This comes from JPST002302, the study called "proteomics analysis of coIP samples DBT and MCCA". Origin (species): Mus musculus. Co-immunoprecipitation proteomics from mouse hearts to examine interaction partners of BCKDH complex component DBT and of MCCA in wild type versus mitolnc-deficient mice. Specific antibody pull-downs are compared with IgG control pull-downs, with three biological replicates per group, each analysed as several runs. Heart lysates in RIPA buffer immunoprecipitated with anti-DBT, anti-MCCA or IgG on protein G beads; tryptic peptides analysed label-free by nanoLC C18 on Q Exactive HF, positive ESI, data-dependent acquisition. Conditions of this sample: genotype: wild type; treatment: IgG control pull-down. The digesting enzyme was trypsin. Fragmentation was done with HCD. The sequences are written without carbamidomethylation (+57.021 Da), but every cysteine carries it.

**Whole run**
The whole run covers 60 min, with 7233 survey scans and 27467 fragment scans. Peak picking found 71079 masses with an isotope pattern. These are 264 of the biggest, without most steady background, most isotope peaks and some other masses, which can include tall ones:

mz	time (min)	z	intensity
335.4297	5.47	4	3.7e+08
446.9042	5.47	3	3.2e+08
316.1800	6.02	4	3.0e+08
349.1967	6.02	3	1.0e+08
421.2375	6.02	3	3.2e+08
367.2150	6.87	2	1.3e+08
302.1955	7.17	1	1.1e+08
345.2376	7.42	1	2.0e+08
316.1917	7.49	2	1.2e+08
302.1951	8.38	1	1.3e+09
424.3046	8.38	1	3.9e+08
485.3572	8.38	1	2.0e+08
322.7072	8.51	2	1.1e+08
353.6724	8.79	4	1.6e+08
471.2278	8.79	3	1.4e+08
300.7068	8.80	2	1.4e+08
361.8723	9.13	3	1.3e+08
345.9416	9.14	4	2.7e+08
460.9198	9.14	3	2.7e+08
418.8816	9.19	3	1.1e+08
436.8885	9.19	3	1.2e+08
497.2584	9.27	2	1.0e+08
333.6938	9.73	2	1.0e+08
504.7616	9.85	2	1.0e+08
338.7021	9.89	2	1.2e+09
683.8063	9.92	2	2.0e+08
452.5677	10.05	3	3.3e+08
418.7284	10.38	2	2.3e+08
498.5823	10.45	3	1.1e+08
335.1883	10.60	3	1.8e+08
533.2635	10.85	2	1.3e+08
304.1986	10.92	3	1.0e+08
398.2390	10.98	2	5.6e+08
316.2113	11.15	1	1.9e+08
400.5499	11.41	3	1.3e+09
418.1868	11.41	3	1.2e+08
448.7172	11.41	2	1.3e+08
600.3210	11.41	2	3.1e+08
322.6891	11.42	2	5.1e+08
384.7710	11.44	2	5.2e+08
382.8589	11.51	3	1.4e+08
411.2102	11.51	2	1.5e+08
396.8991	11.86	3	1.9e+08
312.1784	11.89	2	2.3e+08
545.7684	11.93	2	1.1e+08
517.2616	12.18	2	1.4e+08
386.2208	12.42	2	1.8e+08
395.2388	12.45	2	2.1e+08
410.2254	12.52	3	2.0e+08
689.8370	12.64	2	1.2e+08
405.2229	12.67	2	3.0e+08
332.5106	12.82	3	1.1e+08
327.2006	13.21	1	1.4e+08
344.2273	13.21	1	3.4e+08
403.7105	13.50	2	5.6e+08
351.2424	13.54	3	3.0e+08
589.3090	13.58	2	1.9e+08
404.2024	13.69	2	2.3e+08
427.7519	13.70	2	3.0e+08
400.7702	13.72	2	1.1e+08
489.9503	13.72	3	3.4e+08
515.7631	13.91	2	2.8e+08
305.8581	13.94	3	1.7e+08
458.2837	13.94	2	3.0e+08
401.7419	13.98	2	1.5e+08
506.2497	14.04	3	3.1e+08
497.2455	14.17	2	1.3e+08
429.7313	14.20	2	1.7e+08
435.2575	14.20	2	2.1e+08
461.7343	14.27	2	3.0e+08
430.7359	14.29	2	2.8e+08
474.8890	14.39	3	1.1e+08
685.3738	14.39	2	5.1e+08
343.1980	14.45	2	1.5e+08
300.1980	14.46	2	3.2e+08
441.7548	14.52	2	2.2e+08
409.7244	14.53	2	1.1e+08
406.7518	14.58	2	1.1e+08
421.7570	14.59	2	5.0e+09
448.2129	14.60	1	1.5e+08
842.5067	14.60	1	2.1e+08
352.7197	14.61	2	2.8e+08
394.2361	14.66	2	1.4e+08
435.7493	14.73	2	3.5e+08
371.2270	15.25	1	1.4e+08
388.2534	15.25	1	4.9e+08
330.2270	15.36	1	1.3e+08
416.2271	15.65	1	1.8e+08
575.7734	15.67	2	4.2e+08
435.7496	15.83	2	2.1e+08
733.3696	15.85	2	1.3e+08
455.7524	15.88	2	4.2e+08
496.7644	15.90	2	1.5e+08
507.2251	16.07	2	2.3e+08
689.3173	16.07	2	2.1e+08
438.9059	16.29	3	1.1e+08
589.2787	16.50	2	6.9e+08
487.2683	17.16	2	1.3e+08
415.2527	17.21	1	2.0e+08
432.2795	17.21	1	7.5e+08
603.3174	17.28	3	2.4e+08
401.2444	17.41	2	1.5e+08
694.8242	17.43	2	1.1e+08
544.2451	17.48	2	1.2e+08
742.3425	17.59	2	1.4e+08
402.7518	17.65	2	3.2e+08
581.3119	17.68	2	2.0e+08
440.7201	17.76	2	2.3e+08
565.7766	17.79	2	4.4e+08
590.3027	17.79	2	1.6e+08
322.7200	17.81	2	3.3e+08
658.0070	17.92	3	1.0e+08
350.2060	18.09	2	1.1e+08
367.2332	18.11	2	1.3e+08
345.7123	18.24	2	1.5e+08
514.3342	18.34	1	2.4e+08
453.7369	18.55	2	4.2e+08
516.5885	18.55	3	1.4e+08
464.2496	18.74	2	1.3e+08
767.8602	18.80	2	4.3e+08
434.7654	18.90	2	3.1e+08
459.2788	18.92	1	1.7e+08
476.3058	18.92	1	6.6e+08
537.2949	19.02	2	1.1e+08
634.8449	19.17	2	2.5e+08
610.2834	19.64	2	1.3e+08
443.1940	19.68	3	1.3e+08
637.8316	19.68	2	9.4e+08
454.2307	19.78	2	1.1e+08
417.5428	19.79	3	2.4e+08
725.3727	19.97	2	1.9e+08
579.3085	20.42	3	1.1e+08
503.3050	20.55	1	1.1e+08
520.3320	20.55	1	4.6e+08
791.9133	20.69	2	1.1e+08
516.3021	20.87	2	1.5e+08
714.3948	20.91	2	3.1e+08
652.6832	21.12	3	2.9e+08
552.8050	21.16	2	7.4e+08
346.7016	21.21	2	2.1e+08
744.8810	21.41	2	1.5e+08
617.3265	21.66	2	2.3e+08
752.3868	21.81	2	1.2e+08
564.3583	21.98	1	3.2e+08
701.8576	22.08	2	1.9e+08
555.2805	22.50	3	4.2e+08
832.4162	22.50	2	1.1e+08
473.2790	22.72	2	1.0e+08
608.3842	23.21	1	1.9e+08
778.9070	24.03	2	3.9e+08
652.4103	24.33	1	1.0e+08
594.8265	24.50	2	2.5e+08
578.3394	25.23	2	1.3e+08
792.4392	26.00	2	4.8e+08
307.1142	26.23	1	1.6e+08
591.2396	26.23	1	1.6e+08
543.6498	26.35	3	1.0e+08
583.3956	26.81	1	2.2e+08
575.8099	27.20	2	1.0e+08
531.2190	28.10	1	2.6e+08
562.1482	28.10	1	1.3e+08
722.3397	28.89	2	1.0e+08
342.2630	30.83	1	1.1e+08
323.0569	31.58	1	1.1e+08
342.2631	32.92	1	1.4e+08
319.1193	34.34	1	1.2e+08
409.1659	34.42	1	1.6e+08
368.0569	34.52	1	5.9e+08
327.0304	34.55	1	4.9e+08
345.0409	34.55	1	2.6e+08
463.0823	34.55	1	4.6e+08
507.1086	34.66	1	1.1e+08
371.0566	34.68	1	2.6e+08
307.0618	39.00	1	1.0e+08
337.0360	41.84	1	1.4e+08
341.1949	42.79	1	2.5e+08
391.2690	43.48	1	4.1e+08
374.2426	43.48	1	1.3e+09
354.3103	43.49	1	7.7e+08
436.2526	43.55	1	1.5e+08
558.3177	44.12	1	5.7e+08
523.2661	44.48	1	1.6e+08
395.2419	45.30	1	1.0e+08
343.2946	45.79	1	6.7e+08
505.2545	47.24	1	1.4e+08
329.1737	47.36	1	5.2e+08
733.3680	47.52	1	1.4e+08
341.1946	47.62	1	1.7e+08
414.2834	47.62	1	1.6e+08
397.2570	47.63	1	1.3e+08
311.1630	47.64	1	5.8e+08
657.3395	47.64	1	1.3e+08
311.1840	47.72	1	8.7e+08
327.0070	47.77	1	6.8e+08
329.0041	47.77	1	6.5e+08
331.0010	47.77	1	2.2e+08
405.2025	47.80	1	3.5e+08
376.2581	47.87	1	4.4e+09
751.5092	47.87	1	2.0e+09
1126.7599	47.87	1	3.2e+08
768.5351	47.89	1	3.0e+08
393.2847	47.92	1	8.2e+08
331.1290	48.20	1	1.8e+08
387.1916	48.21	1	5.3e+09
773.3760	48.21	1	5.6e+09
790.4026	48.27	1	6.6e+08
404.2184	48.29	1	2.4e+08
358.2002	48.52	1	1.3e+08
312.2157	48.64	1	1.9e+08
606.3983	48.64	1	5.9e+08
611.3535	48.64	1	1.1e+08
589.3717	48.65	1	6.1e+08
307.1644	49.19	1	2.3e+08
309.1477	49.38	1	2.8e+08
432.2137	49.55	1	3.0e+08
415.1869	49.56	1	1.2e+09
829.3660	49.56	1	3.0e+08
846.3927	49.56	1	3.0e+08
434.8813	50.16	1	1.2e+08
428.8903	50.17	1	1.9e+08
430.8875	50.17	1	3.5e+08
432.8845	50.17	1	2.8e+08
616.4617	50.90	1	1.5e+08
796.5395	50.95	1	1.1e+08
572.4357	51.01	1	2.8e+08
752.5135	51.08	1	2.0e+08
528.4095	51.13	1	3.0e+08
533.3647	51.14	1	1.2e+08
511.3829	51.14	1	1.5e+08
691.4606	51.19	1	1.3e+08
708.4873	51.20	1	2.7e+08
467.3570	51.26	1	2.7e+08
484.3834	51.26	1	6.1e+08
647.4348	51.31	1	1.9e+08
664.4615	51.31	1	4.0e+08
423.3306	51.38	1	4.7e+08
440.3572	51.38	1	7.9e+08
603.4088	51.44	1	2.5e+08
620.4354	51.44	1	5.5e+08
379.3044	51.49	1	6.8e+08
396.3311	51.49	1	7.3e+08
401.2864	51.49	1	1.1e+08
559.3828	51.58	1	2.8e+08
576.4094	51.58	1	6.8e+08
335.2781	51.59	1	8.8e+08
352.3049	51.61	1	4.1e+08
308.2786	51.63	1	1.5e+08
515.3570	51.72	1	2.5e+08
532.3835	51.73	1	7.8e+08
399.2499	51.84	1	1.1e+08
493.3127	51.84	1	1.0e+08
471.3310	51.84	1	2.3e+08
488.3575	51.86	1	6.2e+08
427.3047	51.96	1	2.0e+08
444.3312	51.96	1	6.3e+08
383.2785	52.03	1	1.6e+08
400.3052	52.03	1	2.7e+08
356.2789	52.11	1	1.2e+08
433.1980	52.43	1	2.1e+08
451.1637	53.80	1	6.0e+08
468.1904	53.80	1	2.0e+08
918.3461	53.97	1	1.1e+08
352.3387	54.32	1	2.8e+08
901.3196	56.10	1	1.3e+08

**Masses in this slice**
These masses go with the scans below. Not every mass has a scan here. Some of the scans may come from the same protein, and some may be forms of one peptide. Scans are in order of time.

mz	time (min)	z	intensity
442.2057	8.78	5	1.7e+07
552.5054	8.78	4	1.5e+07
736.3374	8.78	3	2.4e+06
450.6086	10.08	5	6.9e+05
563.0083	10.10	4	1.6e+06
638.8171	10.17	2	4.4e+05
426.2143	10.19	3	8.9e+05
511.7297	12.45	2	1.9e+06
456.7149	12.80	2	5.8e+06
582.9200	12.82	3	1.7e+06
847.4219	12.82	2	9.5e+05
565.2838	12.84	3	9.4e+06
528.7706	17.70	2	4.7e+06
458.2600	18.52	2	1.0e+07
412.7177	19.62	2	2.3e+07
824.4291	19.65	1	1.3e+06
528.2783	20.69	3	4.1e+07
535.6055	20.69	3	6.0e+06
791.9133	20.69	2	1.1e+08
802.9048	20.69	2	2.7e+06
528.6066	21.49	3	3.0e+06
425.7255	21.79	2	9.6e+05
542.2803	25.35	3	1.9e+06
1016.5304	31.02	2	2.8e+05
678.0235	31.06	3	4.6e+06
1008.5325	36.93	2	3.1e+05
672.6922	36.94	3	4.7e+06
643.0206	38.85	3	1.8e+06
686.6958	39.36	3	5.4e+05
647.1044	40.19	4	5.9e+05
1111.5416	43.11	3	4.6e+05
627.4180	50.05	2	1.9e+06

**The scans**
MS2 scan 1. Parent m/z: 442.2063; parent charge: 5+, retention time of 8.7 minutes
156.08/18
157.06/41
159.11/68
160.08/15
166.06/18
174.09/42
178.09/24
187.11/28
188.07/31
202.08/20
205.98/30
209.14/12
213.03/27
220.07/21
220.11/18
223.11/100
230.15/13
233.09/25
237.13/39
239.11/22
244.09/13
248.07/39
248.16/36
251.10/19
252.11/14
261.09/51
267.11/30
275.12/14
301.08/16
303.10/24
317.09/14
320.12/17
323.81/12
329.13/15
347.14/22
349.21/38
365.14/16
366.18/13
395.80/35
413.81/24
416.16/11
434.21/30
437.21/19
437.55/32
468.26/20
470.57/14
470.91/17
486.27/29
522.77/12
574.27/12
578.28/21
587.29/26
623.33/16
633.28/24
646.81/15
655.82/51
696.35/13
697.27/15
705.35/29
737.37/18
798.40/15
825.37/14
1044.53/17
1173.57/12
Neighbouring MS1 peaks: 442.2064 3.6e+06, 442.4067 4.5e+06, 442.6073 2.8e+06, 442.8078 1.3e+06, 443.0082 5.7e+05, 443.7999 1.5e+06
Plausible peptides: {"NSYSCSVVHEGLHNHHTTK": 0.99}
From: Immunoglobulin heavy constant gamma 2A (Ighg2a, P01865) (or a close relative)
What each peak is:
174.09	a(2)
202.08	b(2)
230.15	y(2)-H2O
248.16	y(2)
347.14	b(3)-H2O
349.21	y(3)
365.14	b(3)
366.18	internal VHE
437.21	internal HEGL
437.55	y(11)(3+)
468.26	y(4)-H2O
470.57	y(12)(3+)
470.91	y(12)(3+) iso1
486.27	y(4)
522.77	y(9)(2+)
578.28	y(10)-H2O(2+)
587.29	y(10)(2+)
623.33	y(5)
646.81	y(11)-H2O(2+)
655.82	y(11)(2+)
696.35	y(12)-H2O(2+)
705.35	y(12)(2+)
737.37	y(6)
798.40	y(14)(2+)
1044.53	y(9)
1173.57	y(10)

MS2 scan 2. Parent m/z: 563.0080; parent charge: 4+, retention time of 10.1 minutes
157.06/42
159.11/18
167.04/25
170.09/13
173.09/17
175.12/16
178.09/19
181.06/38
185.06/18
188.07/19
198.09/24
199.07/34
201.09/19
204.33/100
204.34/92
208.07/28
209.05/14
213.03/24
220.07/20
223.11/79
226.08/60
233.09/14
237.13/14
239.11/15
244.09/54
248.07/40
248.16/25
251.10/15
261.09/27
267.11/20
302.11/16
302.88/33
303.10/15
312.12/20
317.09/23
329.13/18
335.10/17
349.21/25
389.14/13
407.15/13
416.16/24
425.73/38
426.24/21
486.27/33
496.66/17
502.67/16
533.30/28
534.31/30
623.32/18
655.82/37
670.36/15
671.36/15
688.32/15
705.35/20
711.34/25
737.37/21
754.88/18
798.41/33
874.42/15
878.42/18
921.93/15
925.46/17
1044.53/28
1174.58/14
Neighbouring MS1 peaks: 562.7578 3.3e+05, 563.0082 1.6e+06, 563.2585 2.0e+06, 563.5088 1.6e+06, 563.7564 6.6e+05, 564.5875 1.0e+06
Relative to scan 1, this peptide measures about 42.01 Da heavier. Recurring here: scan 1's y(3), y(4), y(5), y(6), y(9), y(11)(2+), y(12)(2+) and y(14)(2+). Shifted by that mass: that scan's b(2) to 244.09, b(3) to 407.15.
Plausible peptides: {"[+42.0106]-NSYSCSVVHEGLHNHHTTK": 0.85, "anything else": 0.15}
From: Immunoglobulin heavy constant gamma 2A (Ighg2a, P01865) (or a close relative)
What each peak is:
157.06	b(1)
226.08	b(2)-H2O
244.09	b(2)
248.16	y(2)
317.09	internal SCS-H2O
335.10	internal SCS
349.21	y(3)
389.14	b(3)-H2O
407.15	b(3)
486.27	y(4)
623.32	y(5)
655.82	y(11)(2+)
705.35	y(12)(2+)
737.37	y(6)
754.88	y(13)(2+)
798.41	y(14)(2+)
874.42	y(7)
878.42	y(15)(2+)
921.93	y(16)(2+)
1044.53	y(9)

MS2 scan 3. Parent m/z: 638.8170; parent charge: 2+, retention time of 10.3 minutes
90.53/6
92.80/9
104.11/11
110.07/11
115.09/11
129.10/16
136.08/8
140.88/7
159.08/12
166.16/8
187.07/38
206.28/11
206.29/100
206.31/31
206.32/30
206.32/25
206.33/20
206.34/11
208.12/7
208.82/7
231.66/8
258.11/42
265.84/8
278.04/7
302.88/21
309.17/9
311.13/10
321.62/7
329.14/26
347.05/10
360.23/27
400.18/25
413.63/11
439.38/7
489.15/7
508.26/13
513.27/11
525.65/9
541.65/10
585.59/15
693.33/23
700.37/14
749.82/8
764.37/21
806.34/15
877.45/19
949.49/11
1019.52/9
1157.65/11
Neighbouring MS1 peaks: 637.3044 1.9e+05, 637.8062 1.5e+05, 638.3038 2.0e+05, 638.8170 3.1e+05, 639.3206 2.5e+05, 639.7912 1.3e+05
Plausible peptides: {"DAAAALAAM[+15.9949]N[+0.9840]GRK": 0.98}
From: Nucleolysin TIAR (Tial1, P70318)
What each peak is:
129.10	y(1)-H2O
159.08	a(2)
187.07	b(2)
258.11	b(3)
311.13	b(4)-H2O
329.14	b(4)
360.23	y(3)
400.18	b(5)
513.27	b(6)
693.33	y(6)
700.37	y(7)-CH4SO
764.37	y(7)
877.45	y(8)
1019.52	y(10)

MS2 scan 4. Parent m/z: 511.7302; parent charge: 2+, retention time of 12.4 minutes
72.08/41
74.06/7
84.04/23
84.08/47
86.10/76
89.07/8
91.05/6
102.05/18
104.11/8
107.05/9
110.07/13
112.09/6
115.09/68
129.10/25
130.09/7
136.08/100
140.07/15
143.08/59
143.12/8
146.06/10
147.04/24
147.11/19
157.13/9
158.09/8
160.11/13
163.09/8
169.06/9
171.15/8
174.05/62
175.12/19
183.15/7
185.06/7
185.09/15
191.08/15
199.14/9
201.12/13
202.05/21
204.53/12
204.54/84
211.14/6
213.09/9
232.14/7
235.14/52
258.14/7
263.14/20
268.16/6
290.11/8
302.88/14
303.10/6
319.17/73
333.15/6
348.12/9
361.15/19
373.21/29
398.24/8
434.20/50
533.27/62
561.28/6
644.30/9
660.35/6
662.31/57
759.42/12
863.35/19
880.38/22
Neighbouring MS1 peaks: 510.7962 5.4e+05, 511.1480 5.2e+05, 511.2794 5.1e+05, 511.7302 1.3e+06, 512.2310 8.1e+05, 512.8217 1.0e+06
Plausible peptides: {"AAW[+31.9898]EVDSGR": 0.90}
From: Medium-chain specific acyl-CoA dehydrogenase, mitochondrial (Acadm, P45952)
What each peak is:
72.08	Imm-V
84.04	Imm-E-H2O
102.05	Imm-E
112.09	Imm-R-NH3
115.09	a(2)
143.08	b(2)
158.09	y(1)-NH3
175.12	y(1)
232.14	y(2)
319.17	y(3)
333.15	a(3)
361.15	b(3)
434.20	y(4)
533.27	y(5)
644.30	y(6)-H2O
662.31	y(6)
863.35	y(7)-NH3
880.38	y(7)

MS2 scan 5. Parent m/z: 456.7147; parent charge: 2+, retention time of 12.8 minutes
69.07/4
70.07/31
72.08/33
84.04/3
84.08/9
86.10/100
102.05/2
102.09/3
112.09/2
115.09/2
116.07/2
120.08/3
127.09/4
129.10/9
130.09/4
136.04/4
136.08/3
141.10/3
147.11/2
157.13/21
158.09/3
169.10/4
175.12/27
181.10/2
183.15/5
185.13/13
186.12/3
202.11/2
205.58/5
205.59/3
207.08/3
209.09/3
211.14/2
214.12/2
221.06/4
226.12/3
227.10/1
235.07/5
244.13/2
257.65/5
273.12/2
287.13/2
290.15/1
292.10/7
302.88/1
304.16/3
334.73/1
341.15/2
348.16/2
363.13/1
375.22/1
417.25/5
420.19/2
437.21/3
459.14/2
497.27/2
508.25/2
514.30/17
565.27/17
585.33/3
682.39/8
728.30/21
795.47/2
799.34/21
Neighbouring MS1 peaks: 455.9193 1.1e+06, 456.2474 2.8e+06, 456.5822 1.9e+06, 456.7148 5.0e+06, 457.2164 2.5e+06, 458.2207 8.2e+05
Plausible peptides: {"IAM[+31.9898]GAFDR": 0.90}
From: Medium-chain specific acyl-CoA dehydrogenase, mitochondrial (Acadm, P45952)
What each peak is:
86.10	Imm-L/I
112.09	Imm-R-NH3
120.08	Imm-F
157.13	a(2)
158.09	y(1)-NH3
175.12	y(1)
185.13	b(2)
207.08	internal AM[+31.9898]-CO
221.06	internal M[+31.9898]G
235.07	internal AM[+31.9898]
273.12	y(2)-NH3
290.15	y(2)
292.10	internal AM[+31.9898]G
348.16	b(3)
363.13	internal AM[+31.9898]GA
420.19	y(3)-NH3
437.21	y(3)
508.25	y(4)
565.27	y(5)
728.30	y(6)
799.34	y(7)

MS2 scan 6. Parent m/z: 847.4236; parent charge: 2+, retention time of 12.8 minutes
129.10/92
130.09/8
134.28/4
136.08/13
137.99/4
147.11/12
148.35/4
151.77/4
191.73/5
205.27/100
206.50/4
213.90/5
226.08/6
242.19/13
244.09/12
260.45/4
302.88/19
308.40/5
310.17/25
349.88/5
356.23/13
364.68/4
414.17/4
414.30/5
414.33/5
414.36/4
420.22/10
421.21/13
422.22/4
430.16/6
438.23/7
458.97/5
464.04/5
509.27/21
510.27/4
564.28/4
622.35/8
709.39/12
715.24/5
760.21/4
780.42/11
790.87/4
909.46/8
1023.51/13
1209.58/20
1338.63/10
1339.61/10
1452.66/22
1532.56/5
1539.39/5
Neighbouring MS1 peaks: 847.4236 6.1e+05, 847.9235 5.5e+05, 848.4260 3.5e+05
Plausible peptides: {"LKNEGENEASLAQYK": 0.99}
From: Small ribosomal subunit protein mS35 (Mrps35, Q8BJZ4)
What each peak is:
129.10	y(1)-H2O
130.09	y(1)-NH3
136.08	Imm-Y
147.11	y(1)
242.19	b(2)
310.17	y(2)
356.23	b(3)
420.22	y(3)-H2O
421.21	y(3)-NH3
430.16	internal NEGE
438.23	y(3)
509.27	y(4)
622.35	y(5)
709.39	y(6)
780.42	y(7)
790.87	y(14)(2+)
909.46	y(8)
1023.51	y(9)
1209.58	y(11)
1338.63	y(12)
1452.66	y(13)

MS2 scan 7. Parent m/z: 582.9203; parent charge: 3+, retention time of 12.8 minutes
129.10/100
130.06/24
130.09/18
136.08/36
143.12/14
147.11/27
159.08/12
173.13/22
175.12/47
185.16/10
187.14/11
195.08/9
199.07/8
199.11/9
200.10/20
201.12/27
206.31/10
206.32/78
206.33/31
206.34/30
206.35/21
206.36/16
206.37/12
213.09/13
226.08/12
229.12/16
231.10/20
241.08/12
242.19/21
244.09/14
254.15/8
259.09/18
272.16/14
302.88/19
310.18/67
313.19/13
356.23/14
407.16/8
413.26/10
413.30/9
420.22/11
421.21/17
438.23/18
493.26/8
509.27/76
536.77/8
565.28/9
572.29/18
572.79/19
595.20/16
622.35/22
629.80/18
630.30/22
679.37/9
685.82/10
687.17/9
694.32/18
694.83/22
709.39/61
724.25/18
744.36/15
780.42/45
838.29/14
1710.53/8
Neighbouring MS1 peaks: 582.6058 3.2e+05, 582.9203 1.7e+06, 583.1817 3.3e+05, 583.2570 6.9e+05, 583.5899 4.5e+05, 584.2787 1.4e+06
Against scan 6, this peptide measures about 52.91 Da heavier. Recurring here: that scan's b(3), y(1), y(2), y(3), y(4), y(5), y(6) and y(7).
Plausible peptides: {"LKNEGENEASLAQYK and an iron(III) ion in place of three protons (+52.911 Da), position not fixed by the fragments": 0.90}
From: Small ribosomal subunit protein mS35 (Mrps35, Q8BJZ4)
What each peak is:
129.10	y(1)-H2O
130.09	y(1)-NH3
136.08	Imm-Y
147.11	y(1)
242.19	b(2)
254.15	internal ASL-H2O
272.16	internal ASL
310.18	y(2)
313.19	internal LAQ
356.23	b(3)
420.22	y(3)-H2O
421.21	y(3)-NH3
438.23	y(3)
509.27	y(4)
595.20	b(5)
622.35	y(5)
709.39	y(6)
724.25	b(6)
780.42	y(7)
838.29	b(7)

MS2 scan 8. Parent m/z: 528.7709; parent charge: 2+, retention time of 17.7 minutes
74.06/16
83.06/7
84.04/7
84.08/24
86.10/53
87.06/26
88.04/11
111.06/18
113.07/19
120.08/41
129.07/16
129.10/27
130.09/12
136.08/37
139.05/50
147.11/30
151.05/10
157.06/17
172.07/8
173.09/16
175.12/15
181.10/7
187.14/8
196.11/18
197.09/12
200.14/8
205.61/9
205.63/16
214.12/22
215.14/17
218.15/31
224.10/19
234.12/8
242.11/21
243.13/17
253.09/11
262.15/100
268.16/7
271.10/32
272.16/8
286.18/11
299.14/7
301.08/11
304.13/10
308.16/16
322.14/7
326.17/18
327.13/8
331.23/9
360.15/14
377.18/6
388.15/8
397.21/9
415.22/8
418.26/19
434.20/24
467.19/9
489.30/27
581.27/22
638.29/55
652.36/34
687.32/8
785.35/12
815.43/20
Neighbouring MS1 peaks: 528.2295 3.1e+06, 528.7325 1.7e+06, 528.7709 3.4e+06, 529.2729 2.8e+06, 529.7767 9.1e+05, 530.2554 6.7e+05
Plausible peptides: {"[+26.0157]-NTYYASIAK": 0.85, "anything else": 0.15}
From: Medium-chain specific acyl-CoA dehydrogenase, mitochondrial (Acadm, P45952)
What each peak is:
74.06	Imm-T
84.08	Imm-K-NH3
86.10	Imm-L/I
87.06	Imm-N
113.07	a(1)
129.10	y(1)-H2O
130.09	y(1)-NH3
136.08	Imm-Y
147.11	y(1)
200.14	y(2)-H2O
214.12	a(2)
218.15	y(2)
224.10	b(2)-H2O
242.11	b(2)
272.16	internal ASI
304.13	internal YAS-H2O
322.14	internal YAS
331.23	y(3)
377.18	a(3)
388.15	b(3)-NH3
418.26	y(4)
489.30	y(5)
652.36	y(6)
815.43	y(7)

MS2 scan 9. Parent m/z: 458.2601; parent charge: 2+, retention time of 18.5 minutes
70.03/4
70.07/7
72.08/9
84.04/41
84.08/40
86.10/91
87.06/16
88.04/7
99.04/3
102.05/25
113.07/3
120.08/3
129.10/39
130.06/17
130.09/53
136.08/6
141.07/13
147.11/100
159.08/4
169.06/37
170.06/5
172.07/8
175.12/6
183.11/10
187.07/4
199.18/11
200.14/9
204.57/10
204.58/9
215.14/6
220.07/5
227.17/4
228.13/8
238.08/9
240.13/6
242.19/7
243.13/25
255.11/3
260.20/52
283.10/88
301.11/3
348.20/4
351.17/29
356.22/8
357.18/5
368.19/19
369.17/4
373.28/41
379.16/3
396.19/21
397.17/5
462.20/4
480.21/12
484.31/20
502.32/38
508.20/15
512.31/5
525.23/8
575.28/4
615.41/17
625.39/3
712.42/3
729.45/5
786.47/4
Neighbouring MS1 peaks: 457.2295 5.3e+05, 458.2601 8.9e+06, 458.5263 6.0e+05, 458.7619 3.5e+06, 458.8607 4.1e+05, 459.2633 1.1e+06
Plausible peptides: {"EGNLELLK": 0.99}
From: Small ribosomal subunit protein mS35 (Mrps35, Q8BJZ4)
What each peak is:
84.04	Imm-E-H2O
84.08	Imm-K-NH3
86.10	Imm-L/I
87.06	Imm-N
102.05	a(1)
129.10	y(1)-H2O
130.09	y(1)-NH3
147.11	y(1)
159.08	a(2)
169.06	b(2)-H2O
172.07	internal GN
187.07	b(2)
199.18	internal LL-CO
200.14	internal NL-CO
215.14	internal LE-CO
227.17	internal LL
228.13	internal NL
242.19	y(2)-H2O
243.13	internal LE
260.20	y(2)
283.10	b(3)-H2O
301.11	b(3)
356.22	internal LEL
357.18	internal NLE
373.28	y(3)
396.19	b(4)-H2O
397.17	b(4)-NH3
484.31	y(4)-H2O
502.32	y(4)
525.23	b(5)-H2O
615.41	y(5)
712.42	y(6)-NH3
729.45	y(6)
786.47	y(7)

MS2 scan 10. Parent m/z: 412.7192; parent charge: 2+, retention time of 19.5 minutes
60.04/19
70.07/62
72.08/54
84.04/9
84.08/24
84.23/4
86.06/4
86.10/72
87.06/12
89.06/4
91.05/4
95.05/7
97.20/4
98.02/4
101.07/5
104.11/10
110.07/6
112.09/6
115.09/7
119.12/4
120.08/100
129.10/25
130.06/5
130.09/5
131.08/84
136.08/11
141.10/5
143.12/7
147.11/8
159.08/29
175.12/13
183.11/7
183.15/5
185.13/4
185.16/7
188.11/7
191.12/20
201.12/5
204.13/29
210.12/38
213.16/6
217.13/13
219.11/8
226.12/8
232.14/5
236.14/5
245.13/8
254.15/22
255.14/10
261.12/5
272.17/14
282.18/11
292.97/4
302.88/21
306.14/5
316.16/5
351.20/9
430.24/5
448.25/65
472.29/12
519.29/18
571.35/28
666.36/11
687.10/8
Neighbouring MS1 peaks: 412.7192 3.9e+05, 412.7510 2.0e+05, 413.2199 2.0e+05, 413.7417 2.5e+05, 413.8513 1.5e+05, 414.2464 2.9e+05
Plausible peptides: {"SAFAPFGK": 0.99}
From: Nucleolysin TIAR (Tial1, P70318)
What each peak is:
60.04	a(1)
70.07	Imm-P
84.08	Imm-K-NH3
120.08	Imm-F
129.10	y(1)-H2O
130.09	y(1)-NH3
131.08	a(2)
147.11	y(1)
159.08	b(2)
191.12	internal AF-CO
204.13	y(2)
217.13	internal PF-CO
219.11	internal AF
245.13	internal PF
306.14	b(3)
316.16	internal FAP
351.20	y(3)
430.24	y(4)-H2O
448.25	y(4)
519.29	y(5)
666.36	y(6)

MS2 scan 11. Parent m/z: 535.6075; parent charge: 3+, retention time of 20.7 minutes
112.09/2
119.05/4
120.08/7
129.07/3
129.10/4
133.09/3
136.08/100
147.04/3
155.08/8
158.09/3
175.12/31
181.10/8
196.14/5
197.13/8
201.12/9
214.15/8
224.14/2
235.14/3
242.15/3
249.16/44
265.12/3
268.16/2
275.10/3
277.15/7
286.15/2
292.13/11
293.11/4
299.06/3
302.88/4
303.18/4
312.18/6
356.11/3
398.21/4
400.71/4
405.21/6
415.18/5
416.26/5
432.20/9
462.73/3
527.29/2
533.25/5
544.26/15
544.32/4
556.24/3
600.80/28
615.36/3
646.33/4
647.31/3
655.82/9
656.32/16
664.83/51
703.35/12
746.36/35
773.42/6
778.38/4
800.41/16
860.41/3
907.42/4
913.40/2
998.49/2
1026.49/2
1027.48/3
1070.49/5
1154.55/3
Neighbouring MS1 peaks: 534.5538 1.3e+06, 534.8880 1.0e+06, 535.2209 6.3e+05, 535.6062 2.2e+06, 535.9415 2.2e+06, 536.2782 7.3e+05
Plausible peptides: {"IYQIYEGTAQIQR with a sodium ion in place of a proton (+21.982 Da); the site is not settled": 0.90}
From: Medium-chain specific acyl-CoA dehydrogenase, mitochondrial (Acadm, P45952)
What each peak is:
112.09	Imm-R-NH3
136.08	Imm-Y
158.09	y(1)-NH3
175.12	y(1)
214.15	internal QI-CO
242.15	internal QI
249.16	a(2)
277.15	b(2)
286.15	y(2)-NH3
292.13	internal YQ
303.18	y(2)
405.21	b(3)
416.26	y(3)
462.73	y(8)(2+)
527.29	y(4)-NH3
544.26	y(9)(2+)
544.32	y(4)
556.24	internal QIYE[+21.9819]
600.80	y(10)(2+)
615.36	y(5)
655.82	y(11)-H2O(2+)
656.32	y(11)-NH3(2+)
664.83	y(11)(2+)
746.36	y(12)(2+)
773.42	y(7)
907.42	y(8)-NH3
1070.49	y(9)-NH3

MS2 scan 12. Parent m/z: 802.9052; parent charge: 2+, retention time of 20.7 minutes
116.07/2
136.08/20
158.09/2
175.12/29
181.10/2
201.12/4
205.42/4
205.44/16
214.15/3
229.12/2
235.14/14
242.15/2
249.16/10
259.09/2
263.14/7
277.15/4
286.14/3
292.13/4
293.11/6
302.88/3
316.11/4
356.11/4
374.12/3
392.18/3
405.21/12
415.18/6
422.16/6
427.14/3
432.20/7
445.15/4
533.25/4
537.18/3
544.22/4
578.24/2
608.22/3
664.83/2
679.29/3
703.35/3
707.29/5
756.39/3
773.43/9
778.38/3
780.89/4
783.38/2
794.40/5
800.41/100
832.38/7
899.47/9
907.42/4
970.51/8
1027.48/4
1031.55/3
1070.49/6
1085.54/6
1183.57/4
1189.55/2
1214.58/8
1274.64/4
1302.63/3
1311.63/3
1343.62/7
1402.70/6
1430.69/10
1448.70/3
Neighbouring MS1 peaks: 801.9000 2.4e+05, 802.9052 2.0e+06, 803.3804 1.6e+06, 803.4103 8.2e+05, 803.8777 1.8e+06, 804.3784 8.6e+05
The same neutral mass as scan 11, at another charge and at about the same time. Recurring here: that scan's b(2), b(3), y(1), y(7) and y(11)(2+).
Plausible peptides: {"IYQIYEGTAQIQR and a sodium ion in place of a proton (+21.982 Da), position not fixed by the fragments": 0.90}
From: Medium-chain specific acyl-CoA dehydrogenase, mitochondrial (Acadm, P45952)
What each peak is:
136.08	Imm-Y
158.09	y(1)-NH3
175.12	y(1)
249.16	a(2)
277.15	b(2)
405.21	b(3)
664.83	y(11)(2+)
773.43	y(7)
794.40	precursor-NH3(2+)
832.38	b(6)
907.42	y(8)-NH3
1070.49	y(9)-NH3
1183.57	y(10)-NH3
1189.55	b(10)
1274.64	a(11)
1302.63	b(11)
1311.63	y(11)-NH3
1402.70	a(12)
1430.69	b(12)

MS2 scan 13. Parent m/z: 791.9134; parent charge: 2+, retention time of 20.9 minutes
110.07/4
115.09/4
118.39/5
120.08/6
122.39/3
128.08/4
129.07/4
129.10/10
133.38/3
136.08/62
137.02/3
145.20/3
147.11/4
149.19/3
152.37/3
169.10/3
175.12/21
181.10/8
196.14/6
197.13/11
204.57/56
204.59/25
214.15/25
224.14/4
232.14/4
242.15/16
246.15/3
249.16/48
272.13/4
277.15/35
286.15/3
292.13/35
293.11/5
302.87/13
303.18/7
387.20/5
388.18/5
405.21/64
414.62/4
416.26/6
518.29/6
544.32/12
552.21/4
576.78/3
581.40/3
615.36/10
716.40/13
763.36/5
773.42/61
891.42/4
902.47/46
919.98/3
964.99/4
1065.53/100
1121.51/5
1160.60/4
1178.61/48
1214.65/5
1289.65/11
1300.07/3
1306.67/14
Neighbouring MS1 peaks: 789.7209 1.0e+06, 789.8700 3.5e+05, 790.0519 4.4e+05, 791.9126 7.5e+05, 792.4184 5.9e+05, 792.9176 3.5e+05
Compared with scan 12, the neutral mass is about 21.98 Da lighter. Recurring here: that scan's b(2), b(3), y(1) and y(7).
Plausible peptides: {"IYQIYEGTAQIQR": 0.99}
From: Medium-chain specific acyl-CoA dehydrogenase, mitochondrial (Acadm, P45952)
What each peak is:
136.08	Imm-Y
175.12	y(1)
214.15	internal QI-CO
242.15	internal QI
249.16	a(2)
277.15	b(2)
286.15	y(2)-NH3
292.13	internal YQ
293.11	internal YE
303.18	y(2)
387.20	b(3)-H2O
388.18	b(3)-NH3
405.21	b(3)
416.26	y(3)
518.29	b(4)
544.32	y(4)
615.36	y(5)
716.40	y(6)
773.42	y(7)
902.47	y(8)
1065.53	y(9)
1160.60	y(10)-H2O
1178.61	y(10)
1289.65	y(11)-NH3
1306.67	y(11)

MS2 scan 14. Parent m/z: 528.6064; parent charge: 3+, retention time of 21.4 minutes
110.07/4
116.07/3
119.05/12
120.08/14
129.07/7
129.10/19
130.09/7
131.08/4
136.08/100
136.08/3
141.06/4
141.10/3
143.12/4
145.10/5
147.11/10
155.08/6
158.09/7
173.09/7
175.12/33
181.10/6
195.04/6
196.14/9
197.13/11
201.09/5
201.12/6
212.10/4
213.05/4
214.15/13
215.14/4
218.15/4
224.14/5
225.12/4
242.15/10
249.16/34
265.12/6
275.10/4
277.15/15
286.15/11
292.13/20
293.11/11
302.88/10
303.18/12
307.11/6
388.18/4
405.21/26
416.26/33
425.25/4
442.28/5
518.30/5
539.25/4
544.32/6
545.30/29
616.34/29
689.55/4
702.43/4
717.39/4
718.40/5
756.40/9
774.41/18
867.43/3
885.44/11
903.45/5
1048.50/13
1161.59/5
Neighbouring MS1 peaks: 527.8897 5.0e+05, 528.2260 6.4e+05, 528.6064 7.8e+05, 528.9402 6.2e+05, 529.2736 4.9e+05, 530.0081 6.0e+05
Relative to scan 13, the neutral mass is about 0.99 Da heavier. Shared peaks include scan 13's b(2), b(3), b(4), y(1), y(2) and y(3). Moved by the same mass: that scan's y(4) to 545.30, y(5) to 616.34, y(6) to 717.39, y(7) to 774.41, y(8) to 903.45.
Plausible peptides: {"IYQIYEGTAQ[+0.9840]IQR": 0.99}
From: Medium-chain specific acyl-CoA dehydrogenase, mitochondrial (Acadm, P45952)
What each peak is:
136.08	Imm-Y
145.10	internal TA-CO
155.08	internal TA-H2O
158.09	y(1)-NH3
173.09	internal TA
175.12	y(1)
201.09	internal AQ[+0.9840]
214.15	internal QI-CO
242.15	internal QI
249.16	a(2)
265.12	internal YE-CO
275.10	internal YE-H2O
277.15	b(2)
286.15	y(2)-NH3
292.13	internal YQ
293.11	internal YE
303.18	y(2)
388.18	b(3)-NH3
405.21	b(3)
416.26	y(3)
518.30	b(4)
545.30	y(4)
616.34	y(5)
717.39	y(6)
756.40	y(7)-H2O
774.41	y(7)
867.43	b(7)
885.44	y(8)-H2O
903.45	y(8)
1048.50	y(9)-H2O
1161.59	y(10)-H2O

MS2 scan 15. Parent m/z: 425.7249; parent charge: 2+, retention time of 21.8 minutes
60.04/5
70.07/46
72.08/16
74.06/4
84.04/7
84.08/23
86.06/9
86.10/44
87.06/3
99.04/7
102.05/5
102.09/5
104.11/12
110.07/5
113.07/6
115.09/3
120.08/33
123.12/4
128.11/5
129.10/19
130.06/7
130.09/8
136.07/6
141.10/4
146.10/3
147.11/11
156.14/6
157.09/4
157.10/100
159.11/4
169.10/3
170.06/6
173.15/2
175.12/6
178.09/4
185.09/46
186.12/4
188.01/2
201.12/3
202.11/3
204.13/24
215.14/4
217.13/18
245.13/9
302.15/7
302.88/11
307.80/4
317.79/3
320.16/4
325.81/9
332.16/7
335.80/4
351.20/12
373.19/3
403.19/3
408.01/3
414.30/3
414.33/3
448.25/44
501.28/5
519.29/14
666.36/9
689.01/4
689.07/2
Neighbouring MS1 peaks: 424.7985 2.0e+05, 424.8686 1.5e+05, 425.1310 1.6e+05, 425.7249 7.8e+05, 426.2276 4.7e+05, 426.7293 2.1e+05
Against scan 10, the neutral mass is about 26.01 Da heavier. Recurring here: scan 10's y(1), y(2), y(3), y(4), y(5) and y(6). Moved by the same mass: scan 10's b(2) to 185.09, b(3) to 332.16.
Plausible peptides: {"[+26.0157]-SAFAPFGK": 0.85, "anything else": 0.15}
From: Nucleolysin TIAR (Tial1, P70318)
What each peak is:
60.04	Imm-S
70.07	Imm-P
84.08	Imm-K-NH3
86.06	a(1)
120.08	Imm-F
129.10	y(1)-H2O
130.09	y(1)-NH3
141.10	internal AP-CO
147.11	y(1)
157.10	a(2)
169.10	internal AP
185.09	b(2)
186.12	y(2)-H2O
204.13	y(2)
217.13	internal PF-CO
245.13	internal PF
302.15	internal PFG
332.16	b(3)
351.20	y(3)
373.19	internal APFG
403.19	b(4)
448.25	y(4)
519.29	y(5)
666.36	y(6)

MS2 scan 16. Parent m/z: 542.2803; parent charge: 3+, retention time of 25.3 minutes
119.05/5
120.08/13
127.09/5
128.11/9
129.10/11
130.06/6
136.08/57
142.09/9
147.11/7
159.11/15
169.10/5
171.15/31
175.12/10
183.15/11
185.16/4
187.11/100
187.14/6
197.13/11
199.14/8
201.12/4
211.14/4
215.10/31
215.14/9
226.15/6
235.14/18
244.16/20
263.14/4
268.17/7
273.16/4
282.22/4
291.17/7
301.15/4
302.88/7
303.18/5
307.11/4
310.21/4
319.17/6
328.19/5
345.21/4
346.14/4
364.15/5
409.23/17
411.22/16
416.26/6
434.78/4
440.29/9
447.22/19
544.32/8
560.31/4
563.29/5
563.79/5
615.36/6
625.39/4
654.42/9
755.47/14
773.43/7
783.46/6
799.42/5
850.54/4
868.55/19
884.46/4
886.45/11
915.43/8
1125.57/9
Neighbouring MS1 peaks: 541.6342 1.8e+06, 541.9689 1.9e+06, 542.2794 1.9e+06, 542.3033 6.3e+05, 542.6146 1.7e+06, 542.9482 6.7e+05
Compared with scan 13, this peptide measures about 42.01 Da heavier. Recurring here: scan 13's y(1), y(2), y(3), y(4), y(5) and y(7). Moved by the same mass: scan 13's b(2) to 319.17, b(3) to 447.22, b(4) to 560.31.
Plausible peptides: {"[+42.0106]-IYQIYEGTAQIQR": 0.70, "anything else": 0.30}
From: Medium-chain specific acyl-CoA dehydrogenase, mitochondrial (Acadm, P45952), if the peptide is right
What each peak is:
128.11	a(1)
136.08	Imm-Y
175.12	y(1)
291.17	a(2)
301.15	b(2)-H2O
303.18	y(2)
319.17	b(2)
416.26	y(3)
447.22	b(3)
544.32	y(4)
560.31	b(4)
615.36	y(5)
773.43	y(7)
884.46	y(8)-H2O

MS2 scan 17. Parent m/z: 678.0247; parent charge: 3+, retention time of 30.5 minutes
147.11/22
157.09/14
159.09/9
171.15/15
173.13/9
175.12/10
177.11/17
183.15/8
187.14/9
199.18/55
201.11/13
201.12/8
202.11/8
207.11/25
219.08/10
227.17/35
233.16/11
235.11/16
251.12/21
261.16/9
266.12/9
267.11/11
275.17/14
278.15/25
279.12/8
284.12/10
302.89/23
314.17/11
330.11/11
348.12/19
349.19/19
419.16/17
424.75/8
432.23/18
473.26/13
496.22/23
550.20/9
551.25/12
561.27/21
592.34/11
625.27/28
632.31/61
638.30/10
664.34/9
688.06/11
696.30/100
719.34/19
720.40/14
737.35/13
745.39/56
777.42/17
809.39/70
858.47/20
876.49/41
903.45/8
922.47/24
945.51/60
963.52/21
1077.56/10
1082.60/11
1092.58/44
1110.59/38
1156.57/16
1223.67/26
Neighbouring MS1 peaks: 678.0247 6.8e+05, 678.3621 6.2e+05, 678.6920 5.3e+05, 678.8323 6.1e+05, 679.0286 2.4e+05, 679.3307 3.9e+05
Plausible peptides: {"LLVEHQGVSFLLAEM[+15.9949]AMK": 0.99}
From: Medium-chain specific acyl-CoA dehydrogenase, mitochondrial (Acadm, P45952)
What each peak is:
147.11	y(1)
199.18	a(2)
207.11	internal SF-CO
219.08	internal M[+15.9949]A
227.17	b(2)
233.16	internal FL-CO
235.11	internal SF
261.16	internal FL
266.12	internal HQ
267.11	internal EH
278.15	y(2)
314.17	internal LAE
330.11	internal AEM[+15.9949]-H2O
348.12	internal AEM[+15.9949]
349.19	y(3)
419.16	internal AEM[+15.9949]A
432.23	y(4)-CH4SO
473.26	b(9)-H2O(2+)
496.22	y(4)
561.27	y(5)-CH4SO
592.34	b(5)
625.27	y(5)
632.31	y(6)-CH4SO
696.30	y(6)
720.40	b(6)
745.39	y(7)-CH4SO
777.42	b(7)
809.39	y(7)
858.47	y(8)-CH4SO
876.49	b(8)
903.45	y(16)(2+)
922.47	y(8)
945.51	b(9)-H2O
963.52	b(9)
1082.60	a(10)
1092.58	b(10)-H2O
1110.59	b(10)
1156.57	y(10)
1223.67	b(11)

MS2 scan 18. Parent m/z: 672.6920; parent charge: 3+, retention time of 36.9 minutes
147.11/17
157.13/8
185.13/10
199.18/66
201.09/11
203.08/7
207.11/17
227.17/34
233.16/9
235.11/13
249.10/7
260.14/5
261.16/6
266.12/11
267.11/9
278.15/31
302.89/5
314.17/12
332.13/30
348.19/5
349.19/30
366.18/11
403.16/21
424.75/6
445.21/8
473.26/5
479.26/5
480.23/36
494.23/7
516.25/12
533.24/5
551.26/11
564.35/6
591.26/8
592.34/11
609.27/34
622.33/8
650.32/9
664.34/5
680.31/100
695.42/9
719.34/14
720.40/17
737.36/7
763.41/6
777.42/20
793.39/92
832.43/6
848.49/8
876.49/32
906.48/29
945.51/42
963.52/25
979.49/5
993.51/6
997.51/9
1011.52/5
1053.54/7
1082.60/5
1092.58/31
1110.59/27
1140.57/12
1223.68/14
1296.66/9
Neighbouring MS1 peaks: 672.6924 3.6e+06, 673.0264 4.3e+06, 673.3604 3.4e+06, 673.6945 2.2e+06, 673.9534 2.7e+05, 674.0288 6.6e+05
Against scan 17, the neutral mass is about 16.00 Da lighter. The peaks in common include scan 17's b(7), b(8), b(9), b(10), b(11), y(1), y(2) and y(3). Shifted by that mass: scan 17's y(4) to 480.23, y(5) to 609.27, y(6) to 680.31, y(7) to 793.39, y(8) to 906.48.
Plausible peptides: {"LLVEHQGVSFLLAEMAMK": 0.99}
From: Medium-chain specific acyl-CoA dehydrogenase, mitochondrial (Acadm, P45952)
What each peak is:
147.11	y(1)
157.13	internal LA-CO
185.13	internal LA
199.18	a(2)
201.09	internal AE
203.08	internal MA
207.11	internal SF-CO
227.17	b(2)
233.16	internal FL-CO
235.11	internal SF
249.10	internal EH-H2O
260.14	y(2)-H2O
261.16	internal FL
266.12	internal HQ
267.11	internal EH
278.15	y(2)
314.17	internal LAE
332.13	internal AEM
348.19	internal SFL
349.19	y(3)
366.18	internal VEH
403.16	internal AEMA
445.21	internal LAEM
473.26	b(9)-H2O(2+)
479.26	internal LVEH
480.23	y(4)
494.23	internal VEHQ
564.35	a(5)
591.26	y(5)-H2O
592.34	b(5)
609.27	y(5)
680.31	y(6)
720.40	b(6)
777.42	b(7)
793.39	y(7)
848.49	a(8)
876.49	b(8)
906.48	y(8)
945.51	b(9)-H2O
963.52	b(9)
1053.54	y(9)
1082.60	a(10)
1092.58	b(10)-H2O
1110.59	b(10)
1140.57	y(10)
1223.68	b(11)
1296.66	y(12)

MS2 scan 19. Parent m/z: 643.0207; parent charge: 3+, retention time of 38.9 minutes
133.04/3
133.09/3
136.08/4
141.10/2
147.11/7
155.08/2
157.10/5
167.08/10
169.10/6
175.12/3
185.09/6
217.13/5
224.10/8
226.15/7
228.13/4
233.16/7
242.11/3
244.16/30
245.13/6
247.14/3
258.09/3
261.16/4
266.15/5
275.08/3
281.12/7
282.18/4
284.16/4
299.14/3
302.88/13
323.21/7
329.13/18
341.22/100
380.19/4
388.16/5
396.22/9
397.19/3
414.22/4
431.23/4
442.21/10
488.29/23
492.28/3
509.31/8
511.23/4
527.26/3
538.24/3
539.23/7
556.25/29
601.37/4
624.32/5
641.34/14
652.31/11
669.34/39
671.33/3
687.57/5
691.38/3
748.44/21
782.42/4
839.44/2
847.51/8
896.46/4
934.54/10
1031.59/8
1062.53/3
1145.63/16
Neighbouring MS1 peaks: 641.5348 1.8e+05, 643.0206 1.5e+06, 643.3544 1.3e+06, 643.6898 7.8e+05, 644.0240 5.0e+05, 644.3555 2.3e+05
Plausible peptides: {"CPALNLLGGPSVFIFPPK": 0.75, "anything else": 0.25}
What each peak is:
133.04	a(1)
141.10	internal PA-CO
147.11	y(1)
155.08	internal GP
157.10	internal PS-CO
167.08	internal PS-H2O
169.10	internal PA
185.09	internal PS
217.13	internal FP-CO
224.10	internal GPS-H2O
226.15	y(2)-H2O
228.13	internal LN
233.16	internal FI-CO
242.11	internal GPS
244.16	y(2)
245.13	internal FP
247.14	internal VF
258.09	b(2)
261.16	internal FI
266.15	internal PSV-H2O
282.18	internal PAL
284.16	internal PSV
299.14	internal GGPS
323.21	y(3)-H2O
329.13	b(3)
341.22	y(3)
396.22	internal PALN
414.22	a(4)
431.23	internal PSVF
442.21	b(4)
488.29	y(4)
509.31	internal PALNL
538.24	b(5)-H2O
539.23	b(5)-NH3
556.25	b(5)
601.37	y(5)
641.34	a(6)
652.31	b(6)-NH3
669.34	b(6)
691.38	internal PSVFIF
748.44	y(6)
782.42	b(7)
839.44	b(8)
847.51	y(7)
896.46	b(9)
934.54	y(8)
1031.59	y(9)
1062.53	b(11)-H2O
1145.63	y(11)

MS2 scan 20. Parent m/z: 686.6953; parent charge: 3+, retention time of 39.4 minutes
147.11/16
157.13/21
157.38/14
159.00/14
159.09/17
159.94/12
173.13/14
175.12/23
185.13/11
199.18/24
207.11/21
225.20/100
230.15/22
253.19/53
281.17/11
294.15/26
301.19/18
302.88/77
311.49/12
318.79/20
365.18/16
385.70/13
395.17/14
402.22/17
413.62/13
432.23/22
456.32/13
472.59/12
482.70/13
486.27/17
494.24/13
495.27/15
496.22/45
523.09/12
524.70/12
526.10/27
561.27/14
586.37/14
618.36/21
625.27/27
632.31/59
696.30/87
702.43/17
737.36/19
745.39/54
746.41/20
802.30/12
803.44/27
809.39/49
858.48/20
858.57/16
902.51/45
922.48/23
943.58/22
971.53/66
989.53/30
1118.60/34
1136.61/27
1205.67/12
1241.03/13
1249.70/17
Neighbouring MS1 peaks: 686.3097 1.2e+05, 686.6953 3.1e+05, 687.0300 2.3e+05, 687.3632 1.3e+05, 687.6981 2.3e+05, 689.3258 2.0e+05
Against scan 17, the neutral mass is about 26.01 Da heavier. The peaks in common include scan 17's y(1), y(4), y(5), y(6), y(7) and y(8). Moved by the same mass: that scan's b(2) to 253.19, b(5) to 618.36, b(6) to 746.41, b(7) to 803.44, b(8) to 902.51.
Plausible peptides: {"[+26.0157]-LLVEHQGVSFLLAEMAM[+15.9949]K": 0.80, "anything else": 0.20}
From: Medium-chain specific acyl-CoA dehydrogenase, mitochondrial (Acadm, P45952), if the peptide is right
What each peak is:
147.11	y(1)
157.13	internal LA-CO
185.13	internal LA
225.20	a(2)
230.15	y(2)-CH4SO
253.19	b(2)
294.15	y(2)
301.19	y(3)-CH4SO
365.18	y(3)
395.17	internal EHQ
402.22	b(7)(2+)
432.23	y(4)-CH4SO
486.27	b(9)-H2O(2+)
494.24	internal VEHQ
495.27	b(9)(2+)
496.22	y(4)
561.27	y(5)-CH4SO
618.36	b(5)
625.27	y(5)
632.31	y(6)-CH4SO
696.30	y(6)
745.39	y(7)-CH4SO
746.41	b(6)
803.44	b(7)
809.39	y(7)
902.51	b(8)
922.48	y(8)
971.53	b(9)-H2O
989.53	b(9)
1118.60	b(10)-H2O
1136.61	b(10)
1249.70	b(11)

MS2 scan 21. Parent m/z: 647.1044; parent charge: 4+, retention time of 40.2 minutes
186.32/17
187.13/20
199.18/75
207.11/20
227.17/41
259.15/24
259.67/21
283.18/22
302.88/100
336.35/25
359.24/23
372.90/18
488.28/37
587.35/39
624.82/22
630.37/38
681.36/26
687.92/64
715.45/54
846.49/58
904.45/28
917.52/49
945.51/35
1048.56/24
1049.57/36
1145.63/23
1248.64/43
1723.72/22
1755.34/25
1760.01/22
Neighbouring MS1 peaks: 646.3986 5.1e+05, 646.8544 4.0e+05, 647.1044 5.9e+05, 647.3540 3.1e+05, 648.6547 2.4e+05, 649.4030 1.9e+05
Plausible peptides: {"LLVEHQGVSFLLAEMAMKVELAR picked at isotope +1": 0.90}
From: Medium-chain specific acyl-CoA dehydrogenase, mitochondrial (Acadm, P45952)
What each peak is:
199.18	a(2)
227.17	b(2)
359.24	y(3)
488.28	y(4)
587.35	y(5)
624.82	y(11)(2+)
681.36	y(12)(2+)
715.45	y(6)
846.49	y(7)
917.52	y(8)
945.51	b(9)-H2O
1048.56	y(9)
1049.57	y(9) iso1
1248.64	y(11)

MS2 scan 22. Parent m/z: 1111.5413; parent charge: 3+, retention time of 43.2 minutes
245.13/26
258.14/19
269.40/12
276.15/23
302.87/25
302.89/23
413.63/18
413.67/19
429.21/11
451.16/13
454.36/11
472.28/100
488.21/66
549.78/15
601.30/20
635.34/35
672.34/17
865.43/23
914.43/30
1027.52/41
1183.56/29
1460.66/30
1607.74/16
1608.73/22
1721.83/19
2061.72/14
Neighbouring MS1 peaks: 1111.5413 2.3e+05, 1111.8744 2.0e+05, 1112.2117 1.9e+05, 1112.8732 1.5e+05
Plausible peptides: {"[+26.0157]-AFAGDIANQLATDAVQIFGGYGFNTEYPVEK": 0.40, "anything else": 0.60}
From: Medium-chain specific acyl-CoA dehydrogenase, mitochondrial (Acadm, P45952), if the peptide is right
What each peak is:
245.13	b(2)
258.14	y(2)-H2O
276.15	y(2)
472.28	y(4)
488.21	b(5)
601.30	b(6)
635.34	y(5)
672.34	b(7)
865.43	y(7)
914.43	b(9)
1027.52	b(10)
1183.56	y(10)
1460.66	y(13)
1607.74	y(14)

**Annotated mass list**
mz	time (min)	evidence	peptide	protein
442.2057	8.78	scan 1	NSYSCSVVHEGLHNHHTTK	Ighg2a (or a close relative)
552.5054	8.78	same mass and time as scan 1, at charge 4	NSYSCSVVHEGLHNHHTTK	Ighg2a (or a close relative)
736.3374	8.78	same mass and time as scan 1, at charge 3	NSYSCSVVHEGLHNHHTTK	Ighg2a (or a close relative)
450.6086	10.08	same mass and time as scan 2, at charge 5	[+42.0106]-NSYSCSVVHEGLHNHHTTK	Ighg2a (or a close relative)
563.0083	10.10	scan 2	[+42.0106]-NSYSCSVVHEGLHNHHTTK	Ighg2a (or a close relative)
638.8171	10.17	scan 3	DAAAALAAM[+15.9949]N[+0.9840]GRK	Tial1
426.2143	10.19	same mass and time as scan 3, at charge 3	DAAAALAAM[+15.9949]N[+0.9840]GRK	Tial1
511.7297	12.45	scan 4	AAW[+31.9898]EVDSGR	Acadm
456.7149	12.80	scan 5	IAM[+31.9898]GAFDR	Acadm
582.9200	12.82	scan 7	LKNEGENEASLAQYK and an iron(III) ion in place of three protons (+52.911 Da), position not fixed by the fragments	Mrps35
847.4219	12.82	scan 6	LKNEGENEASLAQYK	Mrps35
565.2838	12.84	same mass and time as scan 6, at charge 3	LKNEGENEASLAQYK	Mrps35
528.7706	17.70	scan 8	[+26.0157]-NTYYASIAK	Acadm
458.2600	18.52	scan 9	EGNLELLK	Mrps35
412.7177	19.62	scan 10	SAFAPFGK	Tial1
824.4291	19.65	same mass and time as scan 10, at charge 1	SAFAPFGK	Tial1
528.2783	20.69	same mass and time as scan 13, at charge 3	IYQIYEGTAQIQR	Acadm
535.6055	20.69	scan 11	IYQIYEGTAQIQR with a sodium ion in place of a proton (+21.982 Da); the site is not settled	Acadm
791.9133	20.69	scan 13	IYQIYEGTAQIQR	Acadm
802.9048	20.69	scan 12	IYQIYEGTAQIQR and a sodium ion in place of a proton (+21.982 Da), position not fixed by the fragments	Acadm
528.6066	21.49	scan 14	IYQIYEGTAQ[+0.9840]IQR	Acadm
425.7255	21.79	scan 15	[+26.0157]-SAFAPFGK	Tial1
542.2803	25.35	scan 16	[+42.0106]-IYQIYEGTAQIQR (uncertain)	Acadm, if the peptide is right
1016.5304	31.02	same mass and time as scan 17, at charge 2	LLVEHQGVSFLLAEM[+15.9949]AMK	Acadm
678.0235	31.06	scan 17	LLVEHQGVSFLLAEM[+15.9949]AMK	Acadm
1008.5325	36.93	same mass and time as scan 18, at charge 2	LLVEHQGVSFLLAEMAMK	Acadm
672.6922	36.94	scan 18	LLVEHQGVSFLLAEMAMK	Acadm
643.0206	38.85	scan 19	CPALNLLGGPSVFIFPPK (uncertain)	-
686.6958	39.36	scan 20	[+26.0157]-LLVEHQGVSFLLAEMAM[+15.9949]K (uncertain)	Acadm, if the peptide is right
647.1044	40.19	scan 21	LLVEHQGVSFLLAEMAMKVELAR picked at isotope +1	Acadm
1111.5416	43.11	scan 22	[+26.0157]-AFAGDIANQLATDAVQIFGGYGFNTEYPVEK (only a guess)	Acadm, if the peptide is right
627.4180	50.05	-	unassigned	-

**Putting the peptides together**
- Scans 3, 10 and 15: 2 peptides of Nucleolysin TIAR (Tial1, P70318). These scans cover residues 77-89 and 132-139 of its 392 residues.
- Scans 4, 5, 8, 11, 12, 13, 14, 17, 18 and 21: 6 peptides of Medium-chain specific acyl-CoA dehydrogenase, mitochondrial (Acadm, P45952). These scans cover residues 272-279, 312-334, 340-348, 350-358 and 396-408 of its 421 residues. Scans 16, 20 and 22 may belong here too.
- Scans 6, 7 and 9: 2 peptides of Small ribosomal subunit protein mS35 (Mrps35, Q8BJZ4). These scans cover residues 97-104 and 296-310 of its 320 residues.